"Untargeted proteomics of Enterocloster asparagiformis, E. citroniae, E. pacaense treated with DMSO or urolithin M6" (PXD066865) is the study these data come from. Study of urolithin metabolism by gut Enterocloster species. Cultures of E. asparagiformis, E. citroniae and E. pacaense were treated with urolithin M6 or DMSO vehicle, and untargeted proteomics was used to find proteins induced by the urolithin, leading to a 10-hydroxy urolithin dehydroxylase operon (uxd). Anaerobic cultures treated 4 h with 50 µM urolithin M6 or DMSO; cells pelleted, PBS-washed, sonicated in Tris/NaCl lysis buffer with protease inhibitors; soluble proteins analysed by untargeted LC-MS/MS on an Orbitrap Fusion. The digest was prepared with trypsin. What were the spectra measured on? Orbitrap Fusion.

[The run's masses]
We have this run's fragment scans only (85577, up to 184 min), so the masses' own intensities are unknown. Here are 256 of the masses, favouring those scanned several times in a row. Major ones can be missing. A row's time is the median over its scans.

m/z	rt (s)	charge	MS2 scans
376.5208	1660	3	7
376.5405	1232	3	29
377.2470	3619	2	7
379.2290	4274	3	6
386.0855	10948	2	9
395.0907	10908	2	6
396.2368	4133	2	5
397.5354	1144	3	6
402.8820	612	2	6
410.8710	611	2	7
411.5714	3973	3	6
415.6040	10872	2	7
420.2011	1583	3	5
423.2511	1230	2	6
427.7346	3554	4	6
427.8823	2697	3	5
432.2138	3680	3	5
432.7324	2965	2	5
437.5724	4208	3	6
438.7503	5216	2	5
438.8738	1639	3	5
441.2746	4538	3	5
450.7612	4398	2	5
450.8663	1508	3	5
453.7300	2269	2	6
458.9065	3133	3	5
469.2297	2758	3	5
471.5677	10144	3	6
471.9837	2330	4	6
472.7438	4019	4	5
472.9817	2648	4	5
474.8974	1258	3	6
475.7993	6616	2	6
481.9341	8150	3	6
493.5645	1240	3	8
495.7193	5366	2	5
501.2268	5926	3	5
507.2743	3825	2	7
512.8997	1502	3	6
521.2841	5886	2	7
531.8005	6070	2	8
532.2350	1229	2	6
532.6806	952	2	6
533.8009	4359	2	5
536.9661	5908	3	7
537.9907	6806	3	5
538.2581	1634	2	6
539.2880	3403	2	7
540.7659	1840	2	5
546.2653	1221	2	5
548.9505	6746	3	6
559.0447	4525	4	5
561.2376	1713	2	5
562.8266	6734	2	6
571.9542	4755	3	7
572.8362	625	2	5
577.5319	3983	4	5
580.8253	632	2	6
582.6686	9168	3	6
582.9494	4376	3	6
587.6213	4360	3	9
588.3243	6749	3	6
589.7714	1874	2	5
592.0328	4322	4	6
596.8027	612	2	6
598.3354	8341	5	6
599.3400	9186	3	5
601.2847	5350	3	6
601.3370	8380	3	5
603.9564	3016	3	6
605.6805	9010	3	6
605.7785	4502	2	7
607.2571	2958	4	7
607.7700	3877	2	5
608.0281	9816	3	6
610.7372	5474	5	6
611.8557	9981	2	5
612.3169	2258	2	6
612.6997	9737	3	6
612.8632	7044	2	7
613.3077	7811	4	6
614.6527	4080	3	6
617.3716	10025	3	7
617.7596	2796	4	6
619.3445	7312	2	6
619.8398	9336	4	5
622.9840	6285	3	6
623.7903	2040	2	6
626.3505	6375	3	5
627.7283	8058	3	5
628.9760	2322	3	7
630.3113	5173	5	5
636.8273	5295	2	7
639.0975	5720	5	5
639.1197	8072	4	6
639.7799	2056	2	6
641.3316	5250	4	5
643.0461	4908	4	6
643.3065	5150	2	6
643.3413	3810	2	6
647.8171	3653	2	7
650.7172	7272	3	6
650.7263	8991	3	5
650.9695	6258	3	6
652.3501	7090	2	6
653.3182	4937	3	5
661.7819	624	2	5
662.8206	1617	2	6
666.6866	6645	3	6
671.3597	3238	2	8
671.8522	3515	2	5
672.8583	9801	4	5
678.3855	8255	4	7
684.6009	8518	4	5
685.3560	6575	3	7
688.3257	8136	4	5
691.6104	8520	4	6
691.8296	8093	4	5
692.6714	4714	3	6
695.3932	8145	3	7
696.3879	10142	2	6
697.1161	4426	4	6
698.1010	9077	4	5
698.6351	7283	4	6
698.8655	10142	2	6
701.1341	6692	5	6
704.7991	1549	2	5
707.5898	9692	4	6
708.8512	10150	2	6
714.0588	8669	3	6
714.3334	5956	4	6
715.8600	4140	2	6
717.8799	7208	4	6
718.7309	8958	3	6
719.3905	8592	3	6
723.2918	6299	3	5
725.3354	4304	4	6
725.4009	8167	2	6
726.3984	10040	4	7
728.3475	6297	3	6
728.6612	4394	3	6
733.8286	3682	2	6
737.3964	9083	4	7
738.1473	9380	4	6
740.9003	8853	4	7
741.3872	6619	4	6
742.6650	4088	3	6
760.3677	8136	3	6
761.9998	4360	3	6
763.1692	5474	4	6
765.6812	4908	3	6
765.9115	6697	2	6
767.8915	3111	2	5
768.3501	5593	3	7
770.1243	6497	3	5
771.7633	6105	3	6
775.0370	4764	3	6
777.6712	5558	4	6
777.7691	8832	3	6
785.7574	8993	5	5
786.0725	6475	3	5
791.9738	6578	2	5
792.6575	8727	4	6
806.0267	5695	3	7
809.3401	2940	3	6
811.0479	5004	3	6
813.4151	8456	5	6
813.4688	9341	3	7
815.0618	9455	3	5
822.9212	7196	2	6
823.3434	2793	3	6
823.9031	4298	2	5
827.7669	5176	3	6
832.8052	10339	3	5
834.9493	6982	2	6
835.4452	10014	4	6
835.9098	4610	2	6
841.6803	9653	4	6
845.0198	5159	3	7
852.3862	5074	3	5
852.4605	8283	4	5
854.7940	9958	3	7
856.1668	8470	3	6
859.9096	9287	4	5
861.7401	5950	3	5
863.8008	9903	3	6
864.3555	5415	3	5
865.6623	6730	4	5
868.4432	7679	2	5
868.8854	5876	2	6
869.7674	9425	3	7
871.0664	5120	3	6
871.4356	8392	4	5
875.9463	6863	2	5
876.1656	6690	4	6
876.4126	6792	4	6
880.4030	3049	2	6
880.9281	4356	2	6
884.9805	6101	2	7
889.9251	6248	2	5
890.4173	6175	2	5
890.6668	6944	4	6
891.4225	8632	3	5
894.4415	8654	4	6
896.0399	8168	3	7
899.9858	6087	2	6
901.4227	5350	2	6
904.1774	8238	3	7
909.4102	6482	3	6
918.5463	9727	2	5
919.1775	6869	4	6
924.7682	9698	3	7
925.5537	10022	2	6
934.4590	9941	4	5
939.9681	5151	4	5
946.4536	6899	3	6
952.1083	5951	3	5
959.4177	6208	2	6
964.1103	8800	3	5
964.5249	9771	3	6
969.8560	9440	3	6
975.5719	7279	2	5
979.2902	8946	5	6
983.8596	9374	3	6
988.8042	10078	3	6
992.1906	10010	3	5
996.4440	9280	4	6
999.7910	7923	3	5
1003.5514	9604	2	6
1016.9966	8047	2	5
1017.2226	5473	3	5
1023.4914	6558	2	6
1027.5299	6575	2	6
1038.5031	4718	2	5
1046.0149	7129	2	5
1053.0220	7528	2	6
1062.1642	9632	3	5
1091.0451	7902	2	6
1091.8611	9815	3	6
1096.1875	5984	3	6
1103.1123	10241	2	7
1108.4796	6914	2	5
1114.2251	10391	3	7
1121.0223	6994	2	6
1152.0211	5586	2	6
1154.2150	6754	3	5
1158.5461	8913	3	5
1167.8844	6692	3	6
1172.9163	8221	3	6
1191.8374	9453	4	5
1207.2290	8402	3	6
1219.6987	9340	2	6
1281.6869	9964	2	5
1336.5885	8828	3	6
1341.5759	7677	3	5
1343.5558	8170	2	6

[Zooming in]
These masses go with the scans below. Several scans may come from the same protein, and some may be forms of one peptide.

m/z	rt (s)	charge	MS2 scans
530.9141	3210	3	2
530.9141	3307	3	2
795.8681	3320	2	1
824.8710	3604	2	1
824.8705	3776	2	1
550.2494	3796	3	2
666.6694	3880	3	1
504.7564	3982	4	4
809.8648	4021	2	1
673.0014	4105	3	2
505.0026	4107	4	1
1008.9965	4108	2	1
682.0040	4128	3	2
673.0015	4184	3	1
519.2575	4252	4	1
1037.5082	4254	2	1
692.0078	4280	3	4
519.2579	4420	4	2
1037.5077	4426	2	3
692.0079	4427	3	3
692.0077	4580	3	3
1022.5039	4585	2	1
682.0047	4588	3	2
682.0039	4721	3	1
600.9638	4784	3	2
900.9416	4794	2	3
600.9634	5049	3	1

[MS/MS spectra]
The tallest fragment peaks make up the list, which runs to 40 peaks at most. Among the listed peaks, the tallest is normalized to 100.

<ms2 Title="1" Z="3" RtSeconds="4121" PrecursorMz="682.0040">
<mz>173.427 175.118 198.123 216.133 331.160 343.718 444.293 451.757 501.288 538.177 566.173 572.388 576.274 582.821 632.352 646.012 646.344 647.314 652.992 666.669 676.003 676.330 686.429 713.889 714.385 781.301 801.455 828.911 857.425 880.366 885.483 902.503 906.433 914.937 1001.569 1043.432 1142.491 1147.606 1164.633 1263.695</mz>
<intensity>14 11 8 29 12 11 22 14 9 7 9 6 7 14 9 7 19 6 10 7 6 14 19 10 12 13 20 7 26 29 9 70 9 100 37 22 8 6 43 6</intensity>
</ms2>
Top hit: SKDGS(+27.99)DYVYVTDNKGVIR
Reliability: probable
From: Glucan-binding YG repeat protein (ABID13_002364, A0ABV2FXG7, Enterocloster citroniae)
Identified fragments: 175.12 -> y1 | 444.29 -> y4 | 572.39 -> y5 | 686.43 -> y6 | 343.72 -> y6 2+ | 801.46 -> y7 | 902.50 -> y8 | 451.76 -> y8 2+ | 1001.57 -> y9 | 501.29 -> y9 2+ | 1164.63 -> y10 | 582.82 -> y10 2+ | 1263.70 -> y11 | 632.35 -> y11 2+ | 713.89 -> y12 2+ | 828.91 -> y14 2+ | 857.43 -> y15 2+ | 914.94 -> y16 2+ | 652.99 -> y17 3+ | 216.13 -> b2 | 331.16 -> b3 | 781.30 -> b7 | 880.37 -> b8 | 1043.43 -> b9 | 1142.49 -> b10 | 885.48 -> y8-NH3 | 1147.61 -> y10-NH3 | 906.43 -> y16-NH3 2+ | 198.12 -> b2-H2O | 676.00 -> precursor-H2O 3+ | 676.33 -> precursor-NH3 3+ | 714.39 -> y12 2+ isotope

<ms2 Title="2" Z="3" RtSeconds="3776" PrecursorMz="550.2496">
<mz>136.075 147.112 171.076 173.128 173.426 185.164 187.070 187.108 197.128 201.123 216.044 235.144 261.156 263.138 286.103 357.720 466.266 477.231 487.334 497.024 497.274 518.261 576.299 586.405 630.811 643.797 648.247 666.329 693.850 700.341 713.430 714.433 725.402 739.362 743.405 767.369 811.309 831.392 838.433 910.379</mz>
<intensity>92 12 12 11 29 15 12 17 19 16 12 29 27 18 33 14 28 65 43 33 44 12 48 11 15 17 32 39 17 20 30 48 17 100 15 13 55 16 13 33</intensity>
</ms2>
Top hit: SK(+58.01)DGSDYVYVTDNK
Reliability: favoured
From: Glucan-binding YG repeat protein (ABID13_002364, A0ABV2FXG7, Enterocloster citroniae), if the peptide is right
Identified fragments: 147.11 -> y1 | 261.16 -> y2 | 477.23 -> y4 | 576.30 -> y5 | 739.36 -> y6 | 838.43 -> y7 | 648.25 -> b6 | 811.31 -> b7 | 910.38 -> b8 | 173.13 -> internal-VT-CO | 201.12 -> internal-VT | 235.14 -> internal-YV-CO | 263.14 -> internal-YV | 136.08 -> imm Y

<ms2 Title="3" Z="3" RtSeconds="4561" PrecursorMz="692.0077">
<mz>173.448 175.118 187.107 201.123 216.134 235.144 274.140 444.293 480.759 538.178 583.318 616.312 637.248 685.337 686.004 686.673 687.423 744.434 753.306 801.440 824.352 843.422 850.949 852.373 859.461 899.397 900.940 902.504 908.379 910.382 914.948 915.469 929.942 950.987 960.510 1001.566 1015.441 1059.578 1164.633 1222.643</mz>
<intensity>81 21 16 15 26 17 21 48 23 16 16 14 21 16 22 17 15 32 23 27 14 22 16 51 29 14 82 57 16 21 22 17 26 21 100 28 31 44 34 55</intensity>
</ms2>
Relative to scan 1, the neutral mass is about 30.01 Da heavier. Shared peaks include that scan's b2, y1 and y4. Moved by the same mass, divided by the ion's charge: scan 1's y16 2+ to 929.94.
Top hit: SKDGSDYVYVTDNK(+58.01)GVIR
Reliability: favoured
From: Glucan-binding YG repeat protein (ABID13_002364, A0ABV2FXG7, Enterocloster citroniae), if the peptide is right
Identified fragments: 175.12 -> y1 | 444.29 -> y4 | 744.43 -> y6 | 859.46 -> y7 | 960.51 -> y8 | 480.76 -> y8 2+ | 1059.58 -> y9 | 1222.64 -> y10 | 929.94 -> y16 2+ | 216.13 -> b2 | 753.31 -> b7 | 852.37 -> b8 | 1015.44 -> b9 | 686.00 -> precursor-H2O 3+ | 201.12 -> internal-VT

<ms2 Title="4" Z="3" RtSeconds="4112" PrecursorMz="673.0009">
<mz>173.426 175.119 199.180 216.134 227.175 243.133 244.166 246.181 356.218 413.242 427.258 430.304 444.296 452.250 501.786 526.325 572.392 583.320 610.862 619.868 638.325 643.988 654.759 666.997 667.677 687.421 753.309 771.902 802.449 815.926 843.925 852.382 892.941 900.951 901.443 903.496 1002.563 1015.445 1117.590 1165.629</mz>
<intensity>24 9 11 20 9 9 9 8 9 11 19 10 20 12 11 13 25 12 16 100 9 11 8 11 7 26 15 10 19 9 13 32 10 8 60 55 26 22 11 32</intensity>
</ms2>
Against scan 1, this peptide measures about 27.01 Da lighter. Recurring here: that scan's b2, y1, y4 and y5. Moved by the same mass, divided by the ion's charge: scan 1's y15 2+ to 843.93, y16 2+ to 901.44.
Top hit: SKDGSDYVYVTDN(+0.98)KGVIR
Reliability: secure
From: Glucan-binding YG repeat protein (ABID13_002364, A0ABV2FXG7, Enterocloster citroniae)
Identified fragments: 175.12 -> y1 | 444.30 -> y4 | 572.39 -> y5 | 687.42 -> y6 | 802.45 -> y7 | 903.50 -> y8 | 452.25 -> y8 2+ | 1002.56 -> y9 | 501.79 -> y9 2+ | 1165.63 -> y10 | 583.32 -> y10 2+ | 771.90 -> y13 2+ | 843.93 -> y15 2+ | 901.44 -> y16 2+ | 216.13 -> b2 | 753.31 -> b7 | 852.38 -> b8 | 1015.45 -> b9 | 667.00 -> precursor-H2O 3+

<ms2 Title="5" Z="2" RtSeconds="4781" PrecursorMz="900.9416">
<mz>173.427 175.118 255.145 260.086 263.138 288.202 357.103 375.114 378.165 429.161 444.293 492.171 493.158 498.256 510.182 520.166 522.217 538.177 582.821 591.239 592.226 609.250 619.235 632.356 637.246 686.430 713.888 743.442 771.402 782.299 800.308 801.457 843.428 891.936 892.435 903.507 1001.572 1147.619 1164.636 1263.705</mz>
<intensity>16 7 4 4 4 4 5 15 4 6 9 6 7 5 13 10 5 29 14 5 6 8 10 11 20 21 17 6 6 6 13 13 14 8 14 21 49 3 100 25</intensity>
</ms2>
Against scan 1, the neutral mass is about 243.12 Da lighter. Recurring here: scan 1's y6, y7, y9, y10, y10 2+, y11, y11 2+ and y12 2+. Shifted by that mass: scan 1's b7 to 538.18 (b5 here), b8 to 637.25 (b6 here), b9 to 800.31 (b7 here).
Top hit: DGSDYVYVTDNKGVIR
Reliability: secure
From: Glucan-binding YG repeat protein (ABID13_002364, A0ABV2FXG7, Enterocloster citroniae)
Identified fragments: 175.12 -> y1 | 288.20 -> y2 | 444.29 -> y4 | 686.43 -> y6 | 801.46 -> y7 | 1001.57 -> y9 | 1164.64 -> y10 | 582.82 -> y10 2+ | 1263.71 -> y11 | 632.36 -> y11 2+ | 713.89 -> y12 2+ | 771.40 -> y13 2+ | 843.43 -> y15 2+ | 260.09 -> b3 | 375.11 -> b4 | 538.18 -> b5 | 637.25 -> b6 | 800.31 -> b7 | 1147.62 -> y10-NH3 | 357.10 -> b4-H2O | 520.17 -> b5-H2O | 619.24 -> b6-H2O | 782.30 -> b7-H2O | 510.18 -> a5 | 609.25 -> a6 | 891.94 -> precursor-H2O 2+ | 892.44 -> precursor-NH3 2+ | 263.14 -> internal-YV | 378.17 -> internal-DYV

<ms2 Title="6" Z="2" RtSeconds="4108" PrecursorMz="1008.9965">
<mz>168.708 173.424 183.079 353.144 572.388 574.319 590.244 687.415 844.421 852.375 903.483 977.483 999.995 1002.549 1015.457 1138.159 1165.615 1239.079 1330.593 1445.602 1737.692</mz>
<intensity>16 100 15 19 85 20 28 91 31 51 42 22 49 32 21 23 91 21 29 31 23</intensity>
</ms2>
Same neutral mass as scan 4, at another charge and at about the same time. Shared peaks include scan 4's b8, y5, y6, y8, y9 and y10.
Top hit: SKDGSDYVYVTDN(+0.98)KGVIR
Reliability: probable
From: Glucan-binding YG repeat protein (ABID13_002364, A0ABV2FXG7, Enterocloster citroniae)
Identified fragments: 572.39 -> y5 | 687.42 -> y6 | 903.48 -> y8 | 1002.55 -> y9 | 1165.62 -> y10 | 590.24 -> b6 | 852.38 -> b8 | 1330.59 -> b12 | 1445.60 -> b13 | 574.32 -> y10-H2O 2+ | 1000.00 -> precursor-H2O 2+

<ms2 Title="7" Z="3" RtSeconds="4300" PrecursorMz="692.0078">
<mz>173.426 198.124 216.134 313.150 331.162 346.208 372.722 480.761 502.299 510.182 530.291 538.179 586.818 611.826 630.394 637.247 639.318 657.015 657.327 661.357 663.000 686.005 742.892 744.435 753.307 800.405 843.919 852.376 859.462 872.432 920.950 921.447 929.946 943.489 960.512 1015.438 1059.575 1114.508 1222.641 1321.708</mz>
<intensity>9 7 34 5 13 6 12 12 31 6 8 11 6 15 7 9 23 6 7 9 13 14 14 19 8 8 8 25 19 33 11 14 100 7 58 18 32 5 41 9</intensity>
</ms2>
Top hit: no reliable match

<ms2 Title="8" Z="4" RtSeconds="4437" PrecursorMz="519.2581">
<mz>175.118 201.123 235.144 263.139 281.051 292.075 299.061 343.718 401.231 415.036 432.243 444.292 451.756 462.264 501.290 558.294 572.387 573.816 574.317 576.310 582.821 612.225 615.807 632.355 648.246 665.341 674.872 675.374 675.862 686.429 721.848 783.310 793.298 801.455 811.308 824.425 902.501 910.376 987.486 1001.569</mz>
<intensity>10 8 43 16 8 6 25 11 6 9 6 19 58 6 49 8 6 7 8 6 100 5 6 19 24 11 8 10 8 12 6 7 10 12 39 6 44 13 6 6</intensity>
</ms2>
Relative to scan 1, this peptide measures about 30.01 Da heavier. Shared peaks include scan 1's y6 2+, y7, y8, y8 2+, y9, y9 2+, y10 2+ and y11 2+. Shifted by that mass: scan 1's b7 to 811.31, b8 to 910.38.
Top hit: SK(+58.01)DGSDYVYVTDNKGVIR
Reliability: favoured
From: Glucan-binding YG repeat protein (ABID13_002364, A0ABV2FXG7, Enterocloster citroniae), if the peptide is right
Identified fragments: 175.12 -> y1 | 444.29 -> y4 | 572.39 -> y5 | 686.43 -> y6 | 343.72 -> y6 2+ | 801.46 -> y7 | 401.23 -> y7 2+ | 902.50 -> y8 | 451.76 -> y8 2+ | 1001.57 -> y9 | 501.29 -> y9 2+ | 582.82 -> y10 2+ | 632.36 -> y11 2+ | 648.25 -> b6 | 811.31 -> b7 | 910.38 -> b8 | 573.82 -> y10-H2O 2+ | 793.30 -> b7-H2O | 783.31 -> a7 | 201.12 -> internal-VT | 235.14 -> internal-YV-CO | 263.14 -> internal-YV | 574.32 -> y10-H2O 2+ isotope

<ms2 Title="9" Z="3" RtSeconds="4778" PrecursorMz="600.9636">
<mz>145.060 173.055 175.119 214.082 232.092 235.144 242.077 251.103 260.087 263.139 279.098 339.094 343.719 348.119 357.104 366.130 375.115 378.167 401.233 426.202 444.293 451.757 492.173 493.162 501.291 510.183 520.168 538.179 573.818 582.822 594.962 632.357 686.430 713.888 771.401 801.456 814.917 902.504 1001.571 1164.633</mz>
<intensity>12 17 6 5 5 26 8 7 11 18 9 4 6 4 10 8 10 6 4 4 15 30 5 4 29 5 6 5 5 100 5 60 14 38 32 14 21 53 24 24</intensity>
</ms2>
The same neutral mass as scan 5, at another charge and at about the same time. Recurring here: that scan's y6, y7, y9, y10, y10 2+, y11 2+, y12 2+ and y13 2+.
Top hit: DGSDYVYVTDNKGVIR
Reliability: secure
From: Glucan-binding YG repeat protein (ABID13_002364, A0ABV2FXG7, Enterocloster citroniae)
Identified fragments: 175.12 -> y1 | 444.29 -> y4 | 686.43 -> y6 | 343.72 -> y6 2+ | 801.46 -> y7 | 401.23 -> y7 2+ | 902.50 -> y8 | 451.76 -> y8 2+ | 1001.57 -> y9 | 501.29 -> y9 2+ | 1164.63 -> y10 | 582.82 -> y10 2+ | 632.36 -> y11 2+ | 713.89 -> y12 2+ | 771.40 -> y13 2+ | 814.92 -> y14 2+ | 173.06 -> b2 | 260.09 -> b3 | 375.12 -> b4 | 538.18 -> b5 | 573.82 -> y10-H2O 2+ | 242.08 -> b3-H2O | 357.10 -> b4-H2O | 520.17 -> b5-H2O | 145.06 -> a2 | 232.09 -> a3 | 510.18 -> a5 | 594.96 -> precursor-H2O 3+ | 235.14 -> internal-YV-CO | 251.10 -> internal-DY-CO | 263.14 -> internal-YV | 279.10 -> internal-DY | 348.12 -> internal-SDY-H2O | 366.13 -> internal-SDY | 378.17 -> internal-DYV | 426.20 -> internal-YVY

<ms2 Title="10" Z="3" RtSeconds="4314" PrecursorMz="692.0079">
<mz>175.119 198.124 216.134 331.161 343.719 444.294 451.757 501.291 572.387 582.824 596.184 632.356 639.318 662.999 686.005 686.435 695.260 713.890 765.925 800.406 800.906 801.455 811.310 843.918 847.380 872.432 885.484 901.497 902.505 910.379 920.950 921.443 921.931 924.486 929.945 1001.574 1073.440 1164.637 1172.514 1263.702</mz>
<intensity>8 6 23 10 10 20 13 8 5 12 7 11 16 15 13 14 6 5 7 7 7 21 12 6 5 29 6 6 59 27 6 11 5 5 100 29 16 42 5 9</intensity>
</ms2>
Top hit: unassigned

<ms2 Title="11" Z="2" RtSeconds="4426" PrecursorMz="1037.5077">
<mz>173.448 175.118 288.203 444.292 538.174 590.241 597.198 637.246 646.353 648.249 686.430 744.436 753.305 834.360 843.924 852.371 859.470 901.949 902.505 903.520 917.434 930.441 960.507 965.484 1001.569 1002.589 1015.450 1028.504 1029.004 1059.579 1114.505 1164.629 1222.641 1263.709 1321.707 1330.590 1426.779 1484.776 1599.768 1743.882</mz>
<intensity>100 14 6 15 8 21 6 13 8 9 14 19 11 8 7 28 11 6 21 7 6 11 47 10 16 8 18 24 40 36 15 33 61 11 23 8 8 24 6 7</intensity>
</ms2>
Relative to scan 1, this peptide measures about 30.01 Da heavier. Recurring here: that scan's y1 and y4. Shifted by that mass, divided by the ion's charge: that scan's y14 2+ to 843.92.
Top hit: SKDGSDYVYVTDNK(+58.01)GVIR
Reliability: favoured
From: Glucan-binding YG repeat protein (ABID13_002364, A0ABV2FXG7, Enterocloster citroniae), if the peptide is right
Identified fragments: 175.12 -> y1 | 288.20 -> y2 | 444.29 -> y4 | 744.44 -> y6 | 859.47 -> y7 | 960.51 -> y8 | 1059.58 -> y9 | 1222.64 -> y10 | 1321.71 -> y11 | 1484.78 -> y12 | 843.92 -> y14 2+ | 590.24 -> b6 | 753.31 -> b7 | 852.37 -> b8 | 1114.51 -> b10 | 1330.59 -> b12 | 834.36 -> b8-H2O | 1028.50 -> precursor-H2O 2+ | 1029.00 -> precursor-NH3 2+

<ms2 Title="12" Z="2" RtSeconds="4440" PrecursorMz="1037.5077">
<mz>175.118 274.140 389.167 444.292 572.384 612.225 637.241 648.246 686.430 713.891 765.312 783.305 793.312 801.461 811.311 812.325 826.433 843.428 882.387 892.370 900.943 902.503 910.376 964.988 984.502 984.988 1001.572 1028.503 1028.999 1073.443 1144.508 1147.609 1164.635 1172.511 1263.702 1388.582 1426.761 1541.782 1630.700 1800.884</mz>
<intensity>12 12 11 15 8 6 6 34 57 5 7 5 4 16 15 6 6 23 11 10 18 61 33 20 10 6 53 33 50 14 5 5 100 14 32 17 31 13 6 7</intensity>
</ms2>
Relative to scan 1, the neutral mass is about 30.01 Da heavier. Recurring here: that scan's y5, y6, y7, y8, y9, y10, y11 and y12 2+. Moved by the same mass: scan 1's b7 to 811.31, b8 to 910.38, b9 to 1073.44, b10 to 1172.51.
Top hit: SK(+58.01)DGSDYVYVTDNKGVIR
Reliability: favoured
From: Glucan-binding YG repeat protein (ABID13_002364, A0ABV2FXG7, Enterocloster citroniae), if the peptide is right
Identified fragments: 175.12 -> y1 | 444.29 -> y4 | 572.38 -> y5 | 686.43 -> y6 | 801.46 -> y7 | 902.50 -> y8 | 1001.57 -> y9 | 1164.64 -> y10 | 1263.70 -> y11 | 1426.76 -> y12 | 713.89 -> y12 2+ | 1541.78 -> y13 | 843.43 -> y15 2+ | 1800.88 -> y16 | 900.94 -> y16 2+ | 274.14 -> b2 | 389.17 -> b3 | 648.25 -> b6 | 811.31 -> b7 | 910.38 -> b8 | 1073.44 -> b9 | 1172.51 -> b10 | 1388.58 -> b12 | 1147.61 -> y10-NH3 | 984.99 -> y17-H2O 2+ | 892.37 -> b8-H2O | 882.39 -> a8 | 1144.51 -> a10 | 1028.50 -> precursor-H2O 2+ | 1029.00 -> precursor-NH3 2+

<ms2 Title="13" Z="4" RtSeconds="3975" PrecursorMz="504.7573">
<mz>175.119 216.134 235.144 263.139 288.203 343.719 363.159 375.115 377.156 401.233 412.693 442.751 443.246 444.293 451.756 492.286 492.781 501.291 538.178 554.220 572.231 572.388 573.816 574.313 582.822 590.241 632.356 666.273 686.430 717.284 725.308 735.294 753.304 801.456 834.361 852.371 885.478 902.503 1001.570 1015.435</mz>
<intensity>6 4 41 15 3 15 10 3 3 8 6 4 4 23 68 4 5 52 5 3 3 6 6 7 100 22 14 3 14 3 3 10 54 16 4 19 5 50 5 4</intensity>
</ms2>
Relative to scan 6, this peptide measures about 0.98 Da lighter. Recurring here: that scan's b6, b8 and y5. Moved by the same mass: scan 6's y6 to 686.43, y8 to 902.50, y9 to 1001.57.
Top hit: SKDGSDYVYVTDNKGVIR
Reliability: secure
From: Glucan-binding YG repeat protein (ABID13_002364, A0ABV2FXG7, Enterocloster citroniae)
Identified fragments: 175.12 -> y1 | 288.20 -> y2 | 444.29 -> y4 | 572.39 -> y5 | 686.43 -> y6 | 343.72 -> y6 2+ | 801.46 -> y7 | 401.23 -> y7 2+ | 902.50 -> y8 | 451.76 -> y8 2+ | 1001.57 -> y9 | 501.29 -> y9 2+ | 582.82 -> y10 2+ | 632.36 -> y11 2+ | 216.13 -> b2 | 590.24 -> b6 | 753.30 -> b7 | 377.16 -> b7 2+ | 852.37 -> b8 | 1015.44 -> b9 | 885.48 -> y8-NH3 | 442.75 -> y8-H2O 2+ | 443.25 -> y8-NH3 2+ | 492.29 -> y9-H2O 2+ | 492.78 -> y9-NH3 2+ | 573.82 -> y10-H2O 2+ | 574.31 -> y10-NH3 2+ | 572.23 -> b6-H2O | 735.29 -> b7-H2O | 834.36 -> b8-H2O | 725.31 -> a7 | 235.14 -> internal-YV-CO | 263.14 -> internal-YV | 375.12 -> internal-DGSD

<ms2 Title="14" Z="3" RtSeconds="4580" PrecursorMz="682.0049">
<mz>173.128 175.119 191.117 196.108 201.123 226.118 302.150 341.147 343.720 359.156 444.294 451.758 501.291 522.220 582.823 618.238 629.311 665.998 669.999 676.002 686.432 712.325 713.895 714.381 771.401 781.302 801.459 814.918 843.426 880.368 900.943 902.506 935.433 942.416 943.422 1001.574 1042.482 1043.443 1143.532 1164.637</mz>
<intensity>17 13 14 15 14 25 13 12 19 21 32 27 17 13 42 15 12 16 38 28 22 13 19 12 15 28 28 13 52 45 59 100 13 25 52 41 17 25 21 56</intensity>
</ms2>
Same precursor as scan 1, but 8 min later. A modification may sit on another residue here, which would move the fragments between the two sites. Shared peaks include that scan's y7, y8, y8 2+, y9, y9 2+, y10, y10 2+ and y12 2+.
Top hit: (+27.99)-SKDGSDYVYVTDNKGVIR
Reliability: uncertain
Next best: S(+27.99)KDGSDYVYVTDNKGVIR [outside chance]
From: Glucan-binding YG repeat protein (ABID13_002364, A0ABV2FXG7, Enterocloster citroniae)
Identified fragments (best match): 175.12 -> y1 | 444.29 -> y4 | 686.43 -> y6 | 343.72 -> y6 2+ | 801.46 -> y7 | 902.51 -> y8 | 451.76 -> y8 2+ | 1001.57 -> y9 | 501.29 -> y9 2+ | 1164.64 -> y10 | 582.82 -> y10 2+ | 713.90 -> y12 2+ | 771.40 -> y13 2+ | 814.92 -> y14 2+ | 843.43 -> y15 2+ | 900.94 -> y16 2+ | 359.16 -> b3 | 618.24 -> b6 | 781.30 -> b7 | 880.37 -> b8 | 522.22 -> b9 2+ | 226.12 -> b2-H2O | 341.15 -> b3-H2O | 676.00 -> precursor-H2O 3+ | 173.13 -> internal-VT-CO | 201.12 -> internal-VT

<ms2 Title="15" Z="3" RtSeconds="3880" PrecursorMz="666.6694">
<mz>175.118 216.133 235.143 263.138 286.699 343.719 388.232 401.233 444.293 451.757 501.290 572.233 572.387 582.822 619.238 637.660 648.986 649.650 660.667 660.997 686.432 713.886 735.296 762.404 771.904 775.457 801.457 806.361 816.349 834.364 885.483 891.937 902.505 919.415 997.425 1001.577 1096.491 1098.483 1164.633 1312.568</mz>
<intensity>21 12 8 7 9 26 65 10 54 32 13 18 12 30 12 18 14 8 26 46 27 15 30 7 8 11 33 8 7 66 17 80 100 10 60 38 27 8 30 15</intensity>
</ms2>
Compared with scan 13, the neutral mass is about 18.01 Da lighter. Recurring here: that scan's y6 2+, y7, y7 2+, y8, y8 2+, y9, y9 2+ and y10 2+. Moved by the same mass: scan 13's b6 to 572.23, b7 to 735.30, b8 to 834.36, b9 to 997.43.
Top hit: SKDGSD(-18.01)YVYVTDNKGVIR
Reliability: favoured
Next best: SKD(-18.01)GSDYVYVTDNKGVIR [outside chance]; SKDGS(-18.01)DYVYVTDNKGVIR [outside chance]
From: Glucan-binding YG repeat protein (ABID13_002364, A0ABV2FXG7, Enterocloster citroniae)
Identified fragments (best match): 175.12 -> y1 | 444.29 -> y4 | 572.39 -> y5 | 286.70 -> y5 2+ | 686.43 -> y6 | 343.72 -> y6 2+ | 801.46 -> y7 | 401.23 -> y7 2+ | 902.51 -> y8 | 451.76 -> y8 2+ | 1001.58 -> y9 | 501.29 -> y9 2+ | 1164.63 -> y10 | 582.82 -> y10 2+ | 713.89 -> y12 2+ | 762.40 -> y13 2+ | 891.94 -> y16 2+ | 637.66 -> y17 3+ | 216.13 -> b2 | 572.23 -> b6 | 735.30 -> b7 | 834.36 -> b8 | 997.43 -> b9 | 1096.49 -> b10 | 1312.57 -> b12 | 806.36 -> b15 2+ | 885.48 -> y8-NH3 | 816.35 -> b8-H2O | 660.67 -> precursor-H2O 3+ | 661.00 -> precursor-NH3 3+ | 235.14 -> internal-YV-CO | 263.14 -> internal-YV

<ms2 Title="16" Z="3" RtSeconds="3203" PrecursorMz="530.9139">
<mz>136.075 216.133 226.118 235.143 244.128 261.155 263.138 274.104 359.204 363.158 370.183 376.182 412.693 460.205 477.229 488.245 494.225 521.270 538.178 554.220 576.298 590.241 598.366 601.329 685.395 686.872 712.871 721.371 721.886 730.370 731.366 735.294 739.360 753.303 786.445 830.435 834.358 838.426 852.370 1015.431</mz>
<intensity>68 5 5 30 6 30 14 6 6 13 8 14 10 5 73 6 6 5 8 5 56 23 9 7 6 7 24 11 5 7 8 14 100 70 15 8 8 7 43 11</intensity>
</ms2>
Compared with scan 13, this peptide measures about 425.28 Da lighter. Shared peaks include scan 13's b2, b6, b7, b8 and b9. Moved by the same mass, divided by the ion's charge: that scan's y6 to 261.16 (y2 here), y7 to 376.18 (y3 here), y8 to 477.23 (y4 here), y9 to 576.30 (y5 here), y10 2+ to 370.18 (y6 2+ here).
Top hit: SKDGSDYVYVTDNK
Reliability: secure
From: Glucan-binding YG repeat protein (ABID13_002364, A0ABV2FXG7, Enterocloster citroniae)
Identified fragments: 261.16 -> y2 | 376.18 -> y3 | 477.23 -> y4 | 576.30 -> y5 | 739.36 -> y6 | 370.18 -> y6 2+ | 838.43 -> y7 | 216.13 -> b2 | 590.24 -> b6 | 753.30 -> b7 | 852.37 -> b8 | 1015.43 -> b9 | 244.13 -> y2-NH3 | 460.21 -> y4-NH3 | 735.29 -> b7-H2O | 834.36 -> b8-H2O | 235.14 -> internal-YV-CO | 263.14 -> internal-YV | 136.08 -> imm Y

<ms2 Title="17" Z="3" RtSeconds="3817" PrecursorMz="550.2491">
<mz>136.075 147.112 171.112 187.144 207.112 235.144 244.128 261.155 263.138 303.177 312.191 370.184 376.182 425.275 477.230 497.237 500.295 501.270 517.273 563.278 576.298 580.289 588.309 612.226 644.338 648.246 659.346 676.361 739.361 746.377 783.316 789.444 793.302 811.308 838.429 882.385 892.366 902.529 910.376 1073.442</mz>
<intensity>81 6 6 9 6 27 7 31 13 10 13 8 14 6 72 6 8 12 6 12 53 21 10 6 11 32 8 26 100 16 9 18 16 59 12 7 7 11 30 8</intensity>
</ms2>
Compared with scan 16, this peptide measures about 58.01 Da heavier. Shared peaks include that scan's y2, y3, y4, y5, y6, y6 2+ and y7. Shifted by that mass: that scan's b6 to 648.25, b7 to 811.31, b8 to 910.38, b9 to 1073.44.
Top hit: SK(+58.01)DGSDYVYVTDNK
Reliability: favoured
From: Glucan-binding YG repeat protein (ABID13_002364, A0ABV2FXG7, Enterocloster citroniae), if the peptide is right
Identified fragments: 147.11 -> y1 | 261.16 -> y2 | 376.18 -> y3 | 477.23 -> y4 | 576.30 -> y5 | 739.36 -> y6 | 370.18 -> y6 2+ | 838.43 -> y7 | 648.25 -> b6 | 811.31 -> b7 | 910.38 -> b8 | 1073.44 -> b9 | 244.13 -> y2-NH3 | 793.30 -> b7-H2O | 892.37 -> b8-H2O | 783.32 -> a7 | 882.39 -> a8 | 235.14 -> internal-YV-CO | 263.14 -> internal-YV | 136.08 -> imm Y

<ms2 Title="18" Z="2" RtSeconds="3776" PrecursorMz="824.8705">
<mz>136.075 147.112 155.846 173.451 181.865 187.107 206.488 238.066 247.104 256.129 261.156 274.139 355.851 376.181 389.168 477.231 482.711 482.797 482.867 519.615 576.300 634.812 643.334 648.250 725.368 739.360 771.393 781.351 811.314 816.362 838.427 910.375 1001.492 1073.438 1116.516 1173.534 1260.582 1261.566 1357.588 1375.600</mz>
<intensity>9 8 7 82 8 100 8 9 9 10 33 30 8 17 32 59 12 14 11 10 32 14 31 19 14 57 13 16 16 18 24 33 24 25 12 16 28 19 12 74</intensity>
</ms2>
Compared with scan 16, the neutral mass is about 58.01 Da heavier. Recurring here: that scan's y2, y3, y4, y5, y6 and y7. Shifted by that mass: scan 16's b2 to 274.14, b6 to 648.25, b7 to 811.31, b8 to 910.38, b9 to 1073.44.
Top hit: SK(+58.01)DGSDYVYVTDNK
Reliability: favoured
From: Glucan-binding YG repeat protein (ABID13_002364, A0ABV2FXG7, Enterocloster citroniae), if the peptide is right
Identified fragments: 147.11 -> y1 | 261.16 -> y2 | 376.18 -> y3 | 477.23 -> y4 | 576.30 -> y5 | 739.36 -> y6 | 838.43 -> y7 | 1001.49 -> y8 | 1116.52 -> y9 | 1260.58 -> y11 | 1375.60 -> y12 | 781.35 -> y13 2+ | 274.14 -> b2 | 389.17 -> b3 | 648.25 -> b6 | 811.31 -> b7 | 910.38 -> b8 | 1073.44 -> b9 | 1357.59 -> y12-H2O | 256.13 -> b2-H2O | 816.36 -> precursor-NH3 2+ | 136.08 -> imm Y

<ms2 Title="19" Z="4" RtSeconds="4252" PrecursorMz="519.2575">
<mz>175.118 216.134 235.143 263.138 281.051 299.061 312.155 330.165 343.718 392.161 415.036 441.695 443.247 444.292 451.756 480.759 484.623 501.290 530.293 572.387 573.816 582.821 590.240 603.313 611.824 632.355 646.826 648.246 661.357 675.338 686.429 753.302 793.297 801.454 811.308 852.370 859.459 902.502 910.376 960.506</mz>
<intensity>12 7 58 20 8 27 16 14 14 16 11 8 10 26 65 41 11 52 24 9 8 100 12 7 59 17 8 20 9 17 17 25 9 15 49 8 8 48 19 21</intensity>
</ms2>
Top hit: SK(+58.01)DGSDYVYVTDNKGVIR
Reliability: uncertain
From: Glucan-binding YG repeat protein (ABID13_002364, A0ABV2FXG7, Enterocloster citroniae), if the peptide is right
Identified fragments: 175.12 -> y1 | 444.29 -> y4 | 572.39 -> y5 | 686.43 -> y6 | 343.72 -> y6 2+ | 801.45 -> y7 | 902.50 -> y8 | 451.76 -> y8 2+ | 501.29 -> y9 2+ | 582.82 -> y10 2+ | 632.36 -> y11 2+ | 648.25 -> b6 | 811.31 -> b7 | 910.38 -> b8 | 573.82 -> y10-H2O 2+ | 793.30 -> b7-H2O | 235.14 -> internal-YV-CO | 263.14 -> internal-YV

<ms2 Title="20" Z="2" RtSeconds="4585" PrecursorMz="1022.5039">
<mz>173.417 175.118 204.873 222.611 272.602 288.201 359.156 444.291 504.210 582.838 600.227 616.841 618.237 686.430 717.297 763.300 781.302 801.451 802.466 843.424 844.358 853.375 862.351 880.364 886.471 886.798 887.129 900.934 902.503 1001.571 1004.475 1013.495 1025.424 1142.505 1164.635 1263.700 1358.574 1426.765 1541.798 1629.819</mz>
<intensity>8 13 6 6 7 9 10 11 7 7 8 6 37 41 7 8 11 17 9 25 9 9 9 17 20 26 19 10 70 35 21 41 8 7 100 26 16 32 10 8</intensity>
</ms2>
The same neutral mass as scan 1, at another charge, but 8 min later. A modification may sit on another residue here, which would move the fragments between the two sites. Recurring here: scan 1's y1, y4, y6, y7, y8, y9, y10 and y11.
Top hit: (+27.99)-SKDGSDYVYVTDNKGVIR
Reliability: probable
Next best: S(+27.99)KDGSDYVYVTDNKGVIR [outside chance]
From: Glucan-binding YG repeat protein (ABID13_002364, A0ABV2FXG7, Enterocloster citroniae)
Identified fragments (best match): 175.12 -> y1 | 288.20 -> y2 | 444.29 -> y4 | 686.43 -> y6 | 801.45 -> y7 | 902.50 -> y8 | 1001.57 -> y9 | 1164.64 -> y10 | 1263.70 -> y11 | 1426.77 -> y12 | 1541.80 -> y13 | 843.42 -> y15 2+ | 900.93 -> y16 2+ | 359.16 -> b3 | 618.24 -> b6 | 781.30 -> b7 | 880.36 -> b8 | 1142.51 -> b10 | 1358.57 -> b12 | 600.23 -> b6-H2O | 862.35 -> b8-H2O | 1025.42 -> b9-H2O | 1013.50 -> precursor-H2O 2+

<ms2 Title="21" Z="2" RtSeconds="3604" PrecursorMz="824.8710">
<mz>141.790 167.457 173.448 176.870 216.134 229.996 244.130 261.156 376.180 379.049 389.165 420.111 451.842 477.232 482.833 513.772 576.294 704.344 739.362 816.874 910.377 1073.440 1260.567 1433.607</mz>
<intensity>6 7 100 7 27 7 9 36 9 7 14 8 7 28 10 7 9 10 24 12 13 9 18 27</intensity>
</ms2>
Top hit: unassigned

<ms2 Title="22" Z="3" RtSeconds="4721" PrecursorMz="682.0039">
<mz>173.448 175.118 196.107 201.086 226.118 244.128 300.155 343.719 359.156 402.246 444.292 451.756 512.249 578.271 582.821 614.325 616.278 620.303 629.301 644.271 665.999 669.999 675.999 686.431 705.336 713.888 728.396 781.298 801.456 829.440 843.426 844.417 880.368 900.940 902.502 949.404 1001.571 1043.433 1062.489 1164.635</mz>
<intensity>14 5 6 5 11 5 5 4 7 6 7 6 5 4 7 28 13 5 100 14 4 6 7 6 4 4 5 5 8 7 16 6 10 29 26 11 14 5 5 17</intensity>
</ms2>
Same precursor as scan 1, but 10 min later. A modification may sit on another residue here, which would move the fragments between the two sites. Recurring here: scan 1's y6 2+, y7, y8, y8 2+, y9, y10, y10 2+ and y12 2+.
Top hit: (+27.99)-SKDGSDYVYVTDNKGVIR
Reliability: favoured
Next best: S(+27.99)KDGSDYVYVTDNKGVIR [outside chance]
From: Glucan-binding YG repeat protein (ABID13_002364, A0ABV2FXG7, Enterocloster citroniae)
Identified fragments (best match): 175.12 -> y1 | 444.29 -> y4 | 686.43 -> y6 | 343.72 -> y6 2+ | 801.46 -> y7 | 902.50 -> y8 | 451.76 -> y8 2+ | 1001.57 -> y9 | 1164.64 -> y10 | 582.82 -> y10 2+ | 713.89 -> y12 2+ | 843.43 -> y15 2+ | 900.94 -> y16 2+ | 244.13 -> b2 | 359.16 -> b3 | 781.30 -> b7 | 880.37 -> b8 | 1043.43 -> b9 | 226.12 -> b2-H2O | 676.00 -> precursor-H2O 3+

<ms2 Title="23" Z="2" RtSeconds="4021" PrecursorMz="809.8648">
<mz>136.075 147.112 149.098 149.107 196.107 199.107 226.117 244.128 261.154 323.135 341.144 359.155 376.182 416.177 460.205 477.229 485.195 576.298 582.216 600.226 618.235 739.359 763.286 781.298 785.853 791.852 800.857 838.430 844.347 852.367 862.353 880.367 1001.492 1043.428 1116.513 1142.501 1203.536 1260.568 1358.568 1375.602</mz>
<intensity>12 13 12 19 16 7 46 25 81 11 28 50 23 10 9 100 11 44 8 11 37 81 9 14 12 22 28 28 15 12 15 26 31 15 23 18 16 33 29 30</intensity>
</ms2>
Against scan 16, the neutral mass is about 28.00 Da heavier. The peaks in common include that scan's y2, y3, y4, y5, y6 and y7. Shifted by that mass: that scan's b2 to 244.13, b6 to 618.24, b7 to 781.30, b8 to 880.37, b9 to 1043.43.
Top hit: (+27.99)-SKDGSDYVYVTDNK
Reliability: probable
From: Glucan-binding YG repeat protein (ABID13_002364, A0ABV2FXG7, Enterocloster citroniae)
Identified fragments: 147.11 -> y1 | 261.15 -> y2 | 376.18 -> y3 | 477.23 -> y4 | 576.30 -> y5 | 739.36 -> y6 | 838.43 -> y7 | 1001.49 -> y8 | 1116.51 -> y9 | 1203.54 -> y10 | 1260.57 -> y11 | 1375.60 -> y12 | 244.13 -> b2 | 359.16 -> b3 | 416.18 -> b4 | 618.24 -> b6 | 781.30 -> b7 | 880.37 -> b8 | 1043.43 -> b9 | 1142.50 -> b10 | 1358.57 -> b12 | 460.21 -> y4-NH3 | 226.12 -> b2-H2O | 341.14 -> b3-H2O | 485.20 -> b5-H2O | 600.23 -> b6-H2O | 763.29 -> b7-H2O | 862.35 -> b8-H2O | 852.37 -> a8 | 800.86 -> precursor-H2O 2+ | 136.08 -> imm Y

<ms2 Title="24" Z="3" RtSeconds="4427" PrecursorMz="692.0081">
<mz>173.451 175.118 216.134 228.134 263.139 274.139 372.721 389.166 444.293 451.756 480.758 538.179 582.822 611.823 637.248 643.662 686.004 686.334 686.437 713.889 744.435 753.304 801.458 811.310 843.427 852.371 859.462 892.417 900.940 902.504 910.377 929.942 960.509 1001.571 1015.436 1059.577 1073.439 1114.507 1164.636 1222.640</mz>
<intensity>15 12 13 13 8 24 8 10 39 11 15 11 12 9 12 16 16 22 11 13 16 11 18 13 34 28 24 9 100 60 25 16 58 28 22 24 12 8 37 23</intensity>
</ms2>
Relative to scan 13, this peptide measures about 58.00 Da heavier. The peaks in common include scan 13's y1, y4, y6, y7, y8, y8 2+, y9 and y10 2+. Shifted by that mass: scan 13's b2 to 274.14, b7 to 811.31, b8 to 910.38, b9 to 1073.44.
Top hit: SK(+58.01)DGSDYVYVTDNKGVIR
Reliability: favoured
From: Glucan-binding YG repeat protein (ABID13_002364, A0ABV2FXG7, Enterocloster citroniae), if the peptide is right
Identified fragments: 175.12 -> y1 | 444.29 -> y4 | 686.44 -> y6 | 801.46 -> y7 | 902.50 -> y8 | 451.76 -> y8 2+ | 1001.57 -> y9 | 1164.64 -> y10 | 582.82 -> y10 2+ | 713.89 -> y12 2+ | 843.43 -> y15 2+ | 900.94 -> y16 2+ | 274.14 -> b2 | 389.17 -> b3 | 811.31 -> b7 | 910.38 -> b8 | 1073.44 -> b9 | 686.00 -> precursor-H2O 3+ | 686.33 -> precursor-NH3 3+ | 263.14 -> internal-YV

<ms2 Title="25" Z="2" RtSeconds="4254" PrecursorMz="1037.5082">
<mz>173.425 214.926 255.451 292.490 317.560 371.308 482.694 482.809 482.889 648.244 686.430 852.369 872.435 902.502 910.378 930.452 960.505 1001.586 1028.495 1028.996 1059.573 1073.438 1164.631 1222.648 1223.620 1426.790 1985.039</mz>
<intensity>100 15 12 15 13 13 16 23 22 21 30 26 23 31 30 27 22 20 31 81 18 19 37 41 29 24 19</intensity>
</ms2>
Top hit: SK(+58.01)DGSDYVYVTDNKGVIR
Reliability: outside chance
From: Glucan-binding YG repeat protein (ABID13_002364, A0ABV2FXG7, Enterocloster citroniae), if the peptide is right
Identified fragments: 686.43 -> y6 | 902.50 -> y8 | 1001.59 -> y9 | 1164.63 -> y10 | 648.24 -> b6 | 910.38 -> b8 | 1073.44 -> b9 | 1028.50 -> precursor-H2O 2+ | 1029.00 -> precursor-NH3 2+

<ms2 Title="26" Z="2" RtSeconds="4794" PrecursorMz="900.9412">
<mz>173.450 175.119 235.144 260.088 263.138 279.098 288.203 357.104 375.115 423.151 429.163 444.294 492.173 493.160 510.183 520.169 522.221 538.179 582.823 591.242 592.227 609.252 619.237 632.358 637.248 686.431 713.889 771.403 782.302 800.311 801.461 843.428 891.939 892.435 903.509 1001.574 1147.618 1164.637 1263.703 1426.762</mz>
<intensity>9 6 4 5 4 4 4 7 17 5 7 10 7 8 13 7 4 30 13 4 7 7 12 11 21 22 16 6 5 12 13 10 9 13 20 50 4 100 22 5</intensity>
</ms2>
Same precursor as scan 5 and at about the same time. Shared peaks include scan 5's y9, y10, y10 2+, y11, y11 2+, y12 2+, y13 2+ and y15 2+.
Top hit: DGSDYVYVTDNKGVIR
Reliability: secure
From: Glucan-binding YG repeat protein (ABID13_002364, A0ABV2FXG7, Enterocloster citroniae)
Identified fragments: 175.12 -> y1 | 288.20 -> y2 | 444.29 -> y4 | 686.43 -> y6 | 801.46 -> y7 | 1001.57 -> y9 | 1164.64 -> y10 | 582.82 -> y10 2+ | 1263.70 -> y11 | 632.36 -> y11 2+ | 1426.76 -> y12 | 713.89 -> y12 2+ | 771.40 -> y13 2+ | 843.43 -> y15 2+ | 260.09 -> b3 | 375.12 -> b4 | 538.18 -> b5 | 637.25 -> b6 | 800.31 -> b7 | 1147.62 -> y10-NH3 | 357.10 -> b4-H2O | 520.17 -> b5-H2O | 619.24 -> b6-H2O | 782.30 -> b7-H2O | 510.18 -> a5 | 609.25 -> a6 | 891.94 -> precursor-H2O 2+ | 892.44 -> precursor-NH3 2+ | 235.14 -> internal-YV-CO | 263.14 -> internal-YV | 279.10 -> internal-DY | 423.15 -> internal-GSDY

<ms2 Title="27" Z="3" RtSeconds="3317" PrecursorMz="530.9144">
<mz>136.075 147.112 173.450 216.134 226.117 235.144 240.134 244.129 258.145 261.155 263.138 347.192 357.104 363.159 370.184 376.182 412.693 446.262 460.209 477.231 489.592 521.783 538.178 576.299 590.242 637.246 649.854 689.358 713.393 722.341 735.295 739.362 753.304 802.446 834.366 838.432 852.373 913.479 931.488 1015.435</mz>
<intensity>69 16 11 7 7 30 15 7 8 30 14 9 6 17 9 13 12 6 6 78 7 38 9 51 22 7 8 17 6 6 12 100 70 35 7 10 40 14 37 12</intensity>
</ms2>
Same precursor as scan 16, but 2 min later. Recurring here: scan 16's b9, y2, y3, y4, y5, y6, y6 2+ and y7.
Top hit: SKDGSDYVYVTDNK
Reliability: secure
From: Glucan-binding YG repeat protein (ABID13_002364, A0ABV2FXG7, Enterocloster citroniae)
Identified fragments: 147.11 -> y1 | 261.16 -> y2 | 376.18 -> y3 | 477.23 -> y4 | 576.30 -> y5 | 739.36 -> y6 | 370.18 -> y6 2+ | 838.43 -> y7 | 216.13 -> b2 | 590.24 -> b6 | 753.30 -> b7 | 852.37 -> b8 | 1015.44 -> b9 | 244.13 -> y2-NH3 | 460.21 -> y4-NH3 | 722.34 -> y6-NH3 | 735.30 -> b7-H2O | 834.37 -> b8-H2O | 235.14 -> internal-YV-CO | 263.14 -> internal-YV | 136.08 -> imm Y

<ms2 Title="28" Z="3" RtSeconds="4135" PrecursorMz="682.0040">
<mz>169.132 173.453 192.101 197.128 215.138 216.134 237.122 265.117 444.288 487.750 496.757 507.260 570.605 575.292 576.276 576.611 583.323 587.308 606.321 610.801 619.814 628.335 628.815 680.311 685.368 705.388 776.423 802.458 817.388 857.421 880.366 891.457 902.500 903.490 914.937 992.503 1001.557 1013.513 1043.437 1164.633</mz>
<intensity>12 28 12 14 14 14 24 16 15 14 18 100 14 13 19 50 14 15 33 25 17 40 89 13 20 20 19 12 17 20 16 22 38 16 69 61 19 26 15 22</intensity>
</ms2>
Top hit: SKDGS(+27.99)DYVYVTDNKGVIR
Reliability: outside chance
From: Glucan-binding YG repeat protein (ABID13_002364, A0ABV2FXG7, Enterocloster citroniae), if the peptide is right
Identified fragments: 444.29 -> y4 | 902.50 -> y8 | 1001.56 -> y9 | 1164.63 -> y10 | 857.42 -> y15 2+ | 914.94 -> y16 2+ | 216.13 -> b2 | 880.37 -> b8 | 1043.44 -> b9

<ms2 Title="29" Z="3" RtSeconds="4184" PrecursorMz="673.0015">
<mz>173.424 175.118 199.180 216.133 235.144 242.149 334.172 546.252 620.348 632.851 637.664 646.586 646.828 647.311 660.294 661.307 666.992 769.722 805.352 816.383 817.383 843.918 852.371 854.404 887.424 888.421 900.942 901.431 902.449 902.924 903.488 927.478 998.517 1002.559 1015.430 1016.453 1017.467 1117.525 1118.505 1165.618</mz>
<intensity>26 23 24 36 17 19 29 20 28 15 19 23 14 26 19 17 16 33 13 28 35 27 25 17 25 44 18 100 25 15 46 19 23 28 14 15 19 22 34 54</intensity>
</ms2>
Same precursor as scan 4. Recurring here: that scan's b8, b9, y1, y8, y9, y10, y15 2+ and y16 2+.
Top hit: SKDGSDYVYVTDN(+0.98)KGVIR
Reliability: favoured
From: Glucan-binding YG repeat protein (ABID13_002364, A0ABV2FXG7, Enterocloster citroniae), if the peptide is right
Identified fragments: 175.12 -> y1 | 903.49 -> y8 | 1002.56 -> y9 | 1165.62 -> y10 | 632.85 -> y11 2+ | 843.92 -> y15 2+ | 901.43 -> y16 2+ | 216.13 -> b2 | 852.37 -> b8 | 1015.43 -> b9 | 666.99 -> precursor-H2O 3+

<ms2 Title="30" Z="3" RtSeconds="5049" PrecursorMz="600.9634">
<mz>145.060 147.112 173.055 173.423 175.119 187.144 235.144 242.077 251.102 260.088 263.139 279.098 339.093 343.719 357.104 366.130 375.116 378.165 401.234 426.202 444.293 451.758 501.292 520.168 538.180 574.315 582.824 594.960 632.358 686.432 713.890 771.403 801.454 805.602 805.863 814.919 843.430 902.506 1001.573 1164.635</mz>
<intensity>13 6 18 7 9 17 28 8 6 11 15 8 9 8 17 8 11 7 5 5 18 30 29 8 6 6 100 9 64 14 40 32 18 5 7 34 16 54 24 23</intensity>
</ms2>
Same neutral mass as scan 5, at another charge, but 4 min later. Recurring here: that scan's y7, y9, y10, y10 2+, y11 2+, y12 2+, y13 2+ and y15 2+.
Top hit: DGSDYVYVTDNKGVIR
Reliability: secure
From: Glucan-binding YG repeat protein (ABID13_002364, A0ABV2FXG7, Enterocloster citroniae)
Identified fragments: 175.12 -> y1 | 444.29 -> y4 | 686.43 -> y6 | 343.72 -> y6 2+ | 801.45 -> y7 | 401.23 -> y7 2+ | 902.51 -> y8 | 451.76 -> y8 2+ | 1001.57 -> y9 | 501.29 -> y9 2+ | 1164.64 -> y10 | 582.82 -> y10 2+ | 632.36 -> y11 2+ | 713.89 -> y12 2+ | 771.40 -> y13 2+ | 814.92 -> y14 2+ | 843.43 -> y15 2+ | 173.06 -> b2 | 260.09 -> b3 | 375.12 -> b4 | 538.18 -> b5 | 574.32 -> y10-NH3 2+ | 242.08 -> b3-H2O | 357.10 -> b4-H2O | 520.17 -> b5-H2O | 145.06 -> a2 | 594.96 -> precursor-H2O 3+ | 235.14 -> internal-YV-CO | 251.10 -> internal-DY-CO | 263.14 -> internal-YV | 279.10 -> internal-DY | 366.13 -> internal-SDY | 378.17 -> internal-DYV | 426.20 -> internal-YVY

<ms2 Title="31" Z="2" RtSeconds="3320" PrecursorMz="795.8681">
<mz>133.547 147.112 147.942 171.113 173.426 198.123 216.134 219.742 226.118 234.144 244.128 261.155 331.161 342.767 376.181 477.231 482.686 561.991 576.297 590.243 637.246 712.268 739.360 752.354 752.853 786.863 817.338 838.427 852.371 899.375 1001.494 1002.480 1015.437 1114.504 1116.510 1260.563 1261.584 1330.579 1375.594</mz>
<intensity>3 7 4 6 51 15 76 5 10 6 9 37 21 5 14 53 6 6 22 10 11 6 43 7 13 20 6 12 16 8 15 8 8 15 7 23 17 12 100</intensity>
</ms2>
The same neutral mass as scan 27, in a different charge state and at about the same time. The peaks in common include that scan's b9, y1, y2, y3, y4, y5, y6 and y7.
Top hit: SKDGSDYVYVTDNK
Reliability: secure
From: Glucan-binding YG repeat protein (ABID13_002364, A0ABV2FXG7, Enterocloster citroniae)
Identified fragments: 147.11 -> y1 | 261.16 -> y2 | 376.18 -> y3 | 477.23 -> y4 | 576.30 -> y5 | 739.36 -> y6 | 838.43 -> y7 | 1001.49 -> y8 | 1116.51 -> y9 | 1260.56 -> y11 | 1375.59 -> y12 | 752.35 -> y13 2+ | 216.13 -> b2 | 331.16 -> b3 | 590.24 -> b6 | 852.37 -> b8 | 1015.44 -> b9 | 1114.50 -> b10 | 1330.58 -> b12 | 244.13 -> y2-NH3 | 198.12 -> b2-H2O | 786.86 -> precursor-H2O 2+

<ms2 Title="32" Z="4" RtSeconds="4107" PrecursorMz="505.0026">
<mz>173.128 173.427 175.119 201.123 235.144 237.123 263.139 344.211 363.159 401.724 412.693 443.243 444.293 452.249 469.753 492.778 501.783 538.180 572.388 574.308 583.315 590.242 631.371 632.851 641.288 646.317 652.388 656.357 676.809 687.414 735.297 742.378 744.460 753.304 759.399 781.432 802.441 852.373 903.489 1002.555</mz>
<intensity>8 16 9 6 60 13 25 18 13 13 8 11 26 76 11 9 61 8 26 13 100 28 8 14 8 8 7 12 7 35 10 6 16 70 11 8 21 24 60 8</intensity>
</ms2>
Same neutral mass as scan 4, at another charge and at about the same time. Recurring here: that scan's y5, y6, y7, y8, y8 2+, y9, y9 2+ and y10 2+.
Top hit: SKDGSDYVYVTDN(+0.98)KGVIR
Reliability: secure
From: Glucan-binding YG repeat protein (ABID13_002364, A0ABV2FXG7, Enterocloster citroniae)
Identified fragments: 175.12 -> y1 | 444.29 -> y4 | 572.39 -> y5 | 687.41 -> y6 | 344.21 -> y6 2+ | 802.44 -> y7 | 401.72 -> y7 2+ | 903.49 -> y8 | 452.25 -> y8 2+ | 1002.56 -> y9 | 501.78 -> y9 2+ | 583.32 -> y10 2+ | 632.85 -> y11 2+ | 590.24 -> b6 | 753.30 -> b7 | 852.37 -> b8 | 443.24 -> y8-H2O 2+ | 492.78 -> y9-H2O 2+ | 574.31 -> y10-H2O 2+ | 735.30 -> b7-H2O | 173.13 -> internal-VT-CO | 201.12 -> internal-VT | 235.14 -> internal-YV-CO | 263.14 -> internal-YV

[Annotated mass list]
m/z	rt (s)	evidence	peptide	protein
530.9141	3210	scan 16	SKDGSDYVYVTDNK	Glucan-binding YG repeat protein (A0ABV2FXG7)
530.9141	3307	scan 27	SKDGSDYVYVTDNK	Glucan-binding YG repeat protein (A0ABV2FXG7)
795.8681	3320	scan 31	SKDGSDYVYVTDNK	Glucan-binding YG repeat protein (A0ABV2FXG7)
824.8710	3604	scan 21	unknown	-
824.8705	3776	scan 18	SK(+58.01)DGSDYVYVTDNK (uncertain)	Glucan-binding YG repeat protein (A0ABV2FXG7), if the peptide is right
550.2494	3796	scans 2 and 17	SK(+58.01)DGSDYVYVTDNK (uncertain)	Glucan-binding YG repeat protein (A0ABV2FXG7), if the peptide is right
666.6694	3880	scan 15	SKDGSD(-18.01)YVYVTDNKGVIR (site uncertain)	Glucan-binding YG repeat protein (A0ABV2FXG7)
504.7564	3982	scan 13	SKDGSDYVYVTDNKGVIR	Glucan-binding YG repeat protein (A0ABV2FXG7)
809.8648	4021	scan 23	(+27.99)-SKDGSDYVYVTDNK	Glucan-binding YG repeat protein (A0ABV2FXG7)
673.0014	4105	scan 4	SKDGSDYVYVTDN(+0.98)KGVIR	Glucan-binding YG repeat protein (A0ABV2FXG7)
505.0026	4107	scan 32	SKDGSDYVYVTDN(+0.98)KGVIR	Glucan-binding YG repeat protein (A0ABV2FXG7)
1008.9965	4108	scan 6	SKDGSDYVYVTDN(+0.98)KGVIR	Glucan-binding YG repeat protein (A0ABV2FXG7)
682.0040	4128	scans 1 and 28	SKDGS(+27.99)DYVYVTDNKGVIR	Glucan-binding YG repeat protein (A0ABV2FXG7)
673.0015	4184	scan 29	SKDGSDYVYVTDN(+0.98)KGVIR (uncertain)	Glucan-binding YG repeat protein (A0ABV2FXG7), if the peptide is right
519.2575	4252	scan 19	SK(+58.01)DGSDYVYVTDNKGVIR (only a guess)	Glucan-binding YG repeat protein (A0ABV2FXG7), if the peptide is right
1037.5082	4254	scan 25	SK(+58.01)DGSDYVYVTDNKGVIR (only a guess)	Glucan-binding YG repeat protein (A0ABV2FXG7), if the peptide is right
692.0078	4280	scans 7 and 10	unknown	-
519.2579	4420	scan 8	SK(+58.01)DGSDYVYVTDNKGVIR (uncertain)	Glucan-binding YG repeat protein (A0ABV2FXG7), if the peptide is right
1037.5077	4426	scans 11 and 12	SKDGSDYVYVTDNK(+58.01)GVIR (uncertain)	Glucan-binding YG repeat protein (A0ABV2FXG7), if the peptide is right
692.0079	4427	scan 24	SK(+58.01)DGSDYVYVTDNKGVIR (uncertain)	Glucan-binding YG repeat protein (A0ABV2FXG7), if the peptide is right
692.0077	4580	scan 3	SKDGSDYVYVTDNK(+58.01)GVIR (uncertain)	Glucan-binding YG repeat protein (A0ABV2FXG7), if the peptide is right
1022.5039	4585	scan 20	(+27.99)-SKDGSDYVYVTDNKGVIR (site uncertain)	Glucan-binding YG repeat protein (A0ABV2FXG7)
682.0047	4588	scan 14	(+27.99)-SKDGSDYVYVTDNKGVIR (site uncertain)	Glucan-binding YG repeat protein (A0ABV2FXG7)
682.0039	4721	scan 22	(+27.99)-SKDGSDYVYVTDNKGVIR (site uncertain)	Glucan-binding YG repeat protein (A0ABV2FXG7)
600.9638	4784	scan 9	DGSDYVYVTDNKGVIR	Glucan-binding YG repeat protein (A0ABV2FXG7)
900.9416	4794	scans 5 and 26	DGSDYVYVTDNKGVIR	Glucan-binding YG repeat protein (A0ABV2FXG7)
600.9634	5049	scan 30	DGSDYVYVTDNKGVIR	Glucan-binding YG repeat protein (A0ABV2FXG7)

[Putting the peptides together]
- Scans 1, 4, 5, 6, 9, 13, 14, 15, 16, 20, 22, 23, 26, 27, 30, 31 and 32: 3 peptides of Glucan-binding YG repeat protein (ABID13_002364, A0ABV2FXG7, Enterocloster citroniae). These scans cover residues 560-577 of its 583 residues. Scans 2, 3, 8, 11, 12, 17, 18, 19, 24, 25, 28 and 29 may belong here too.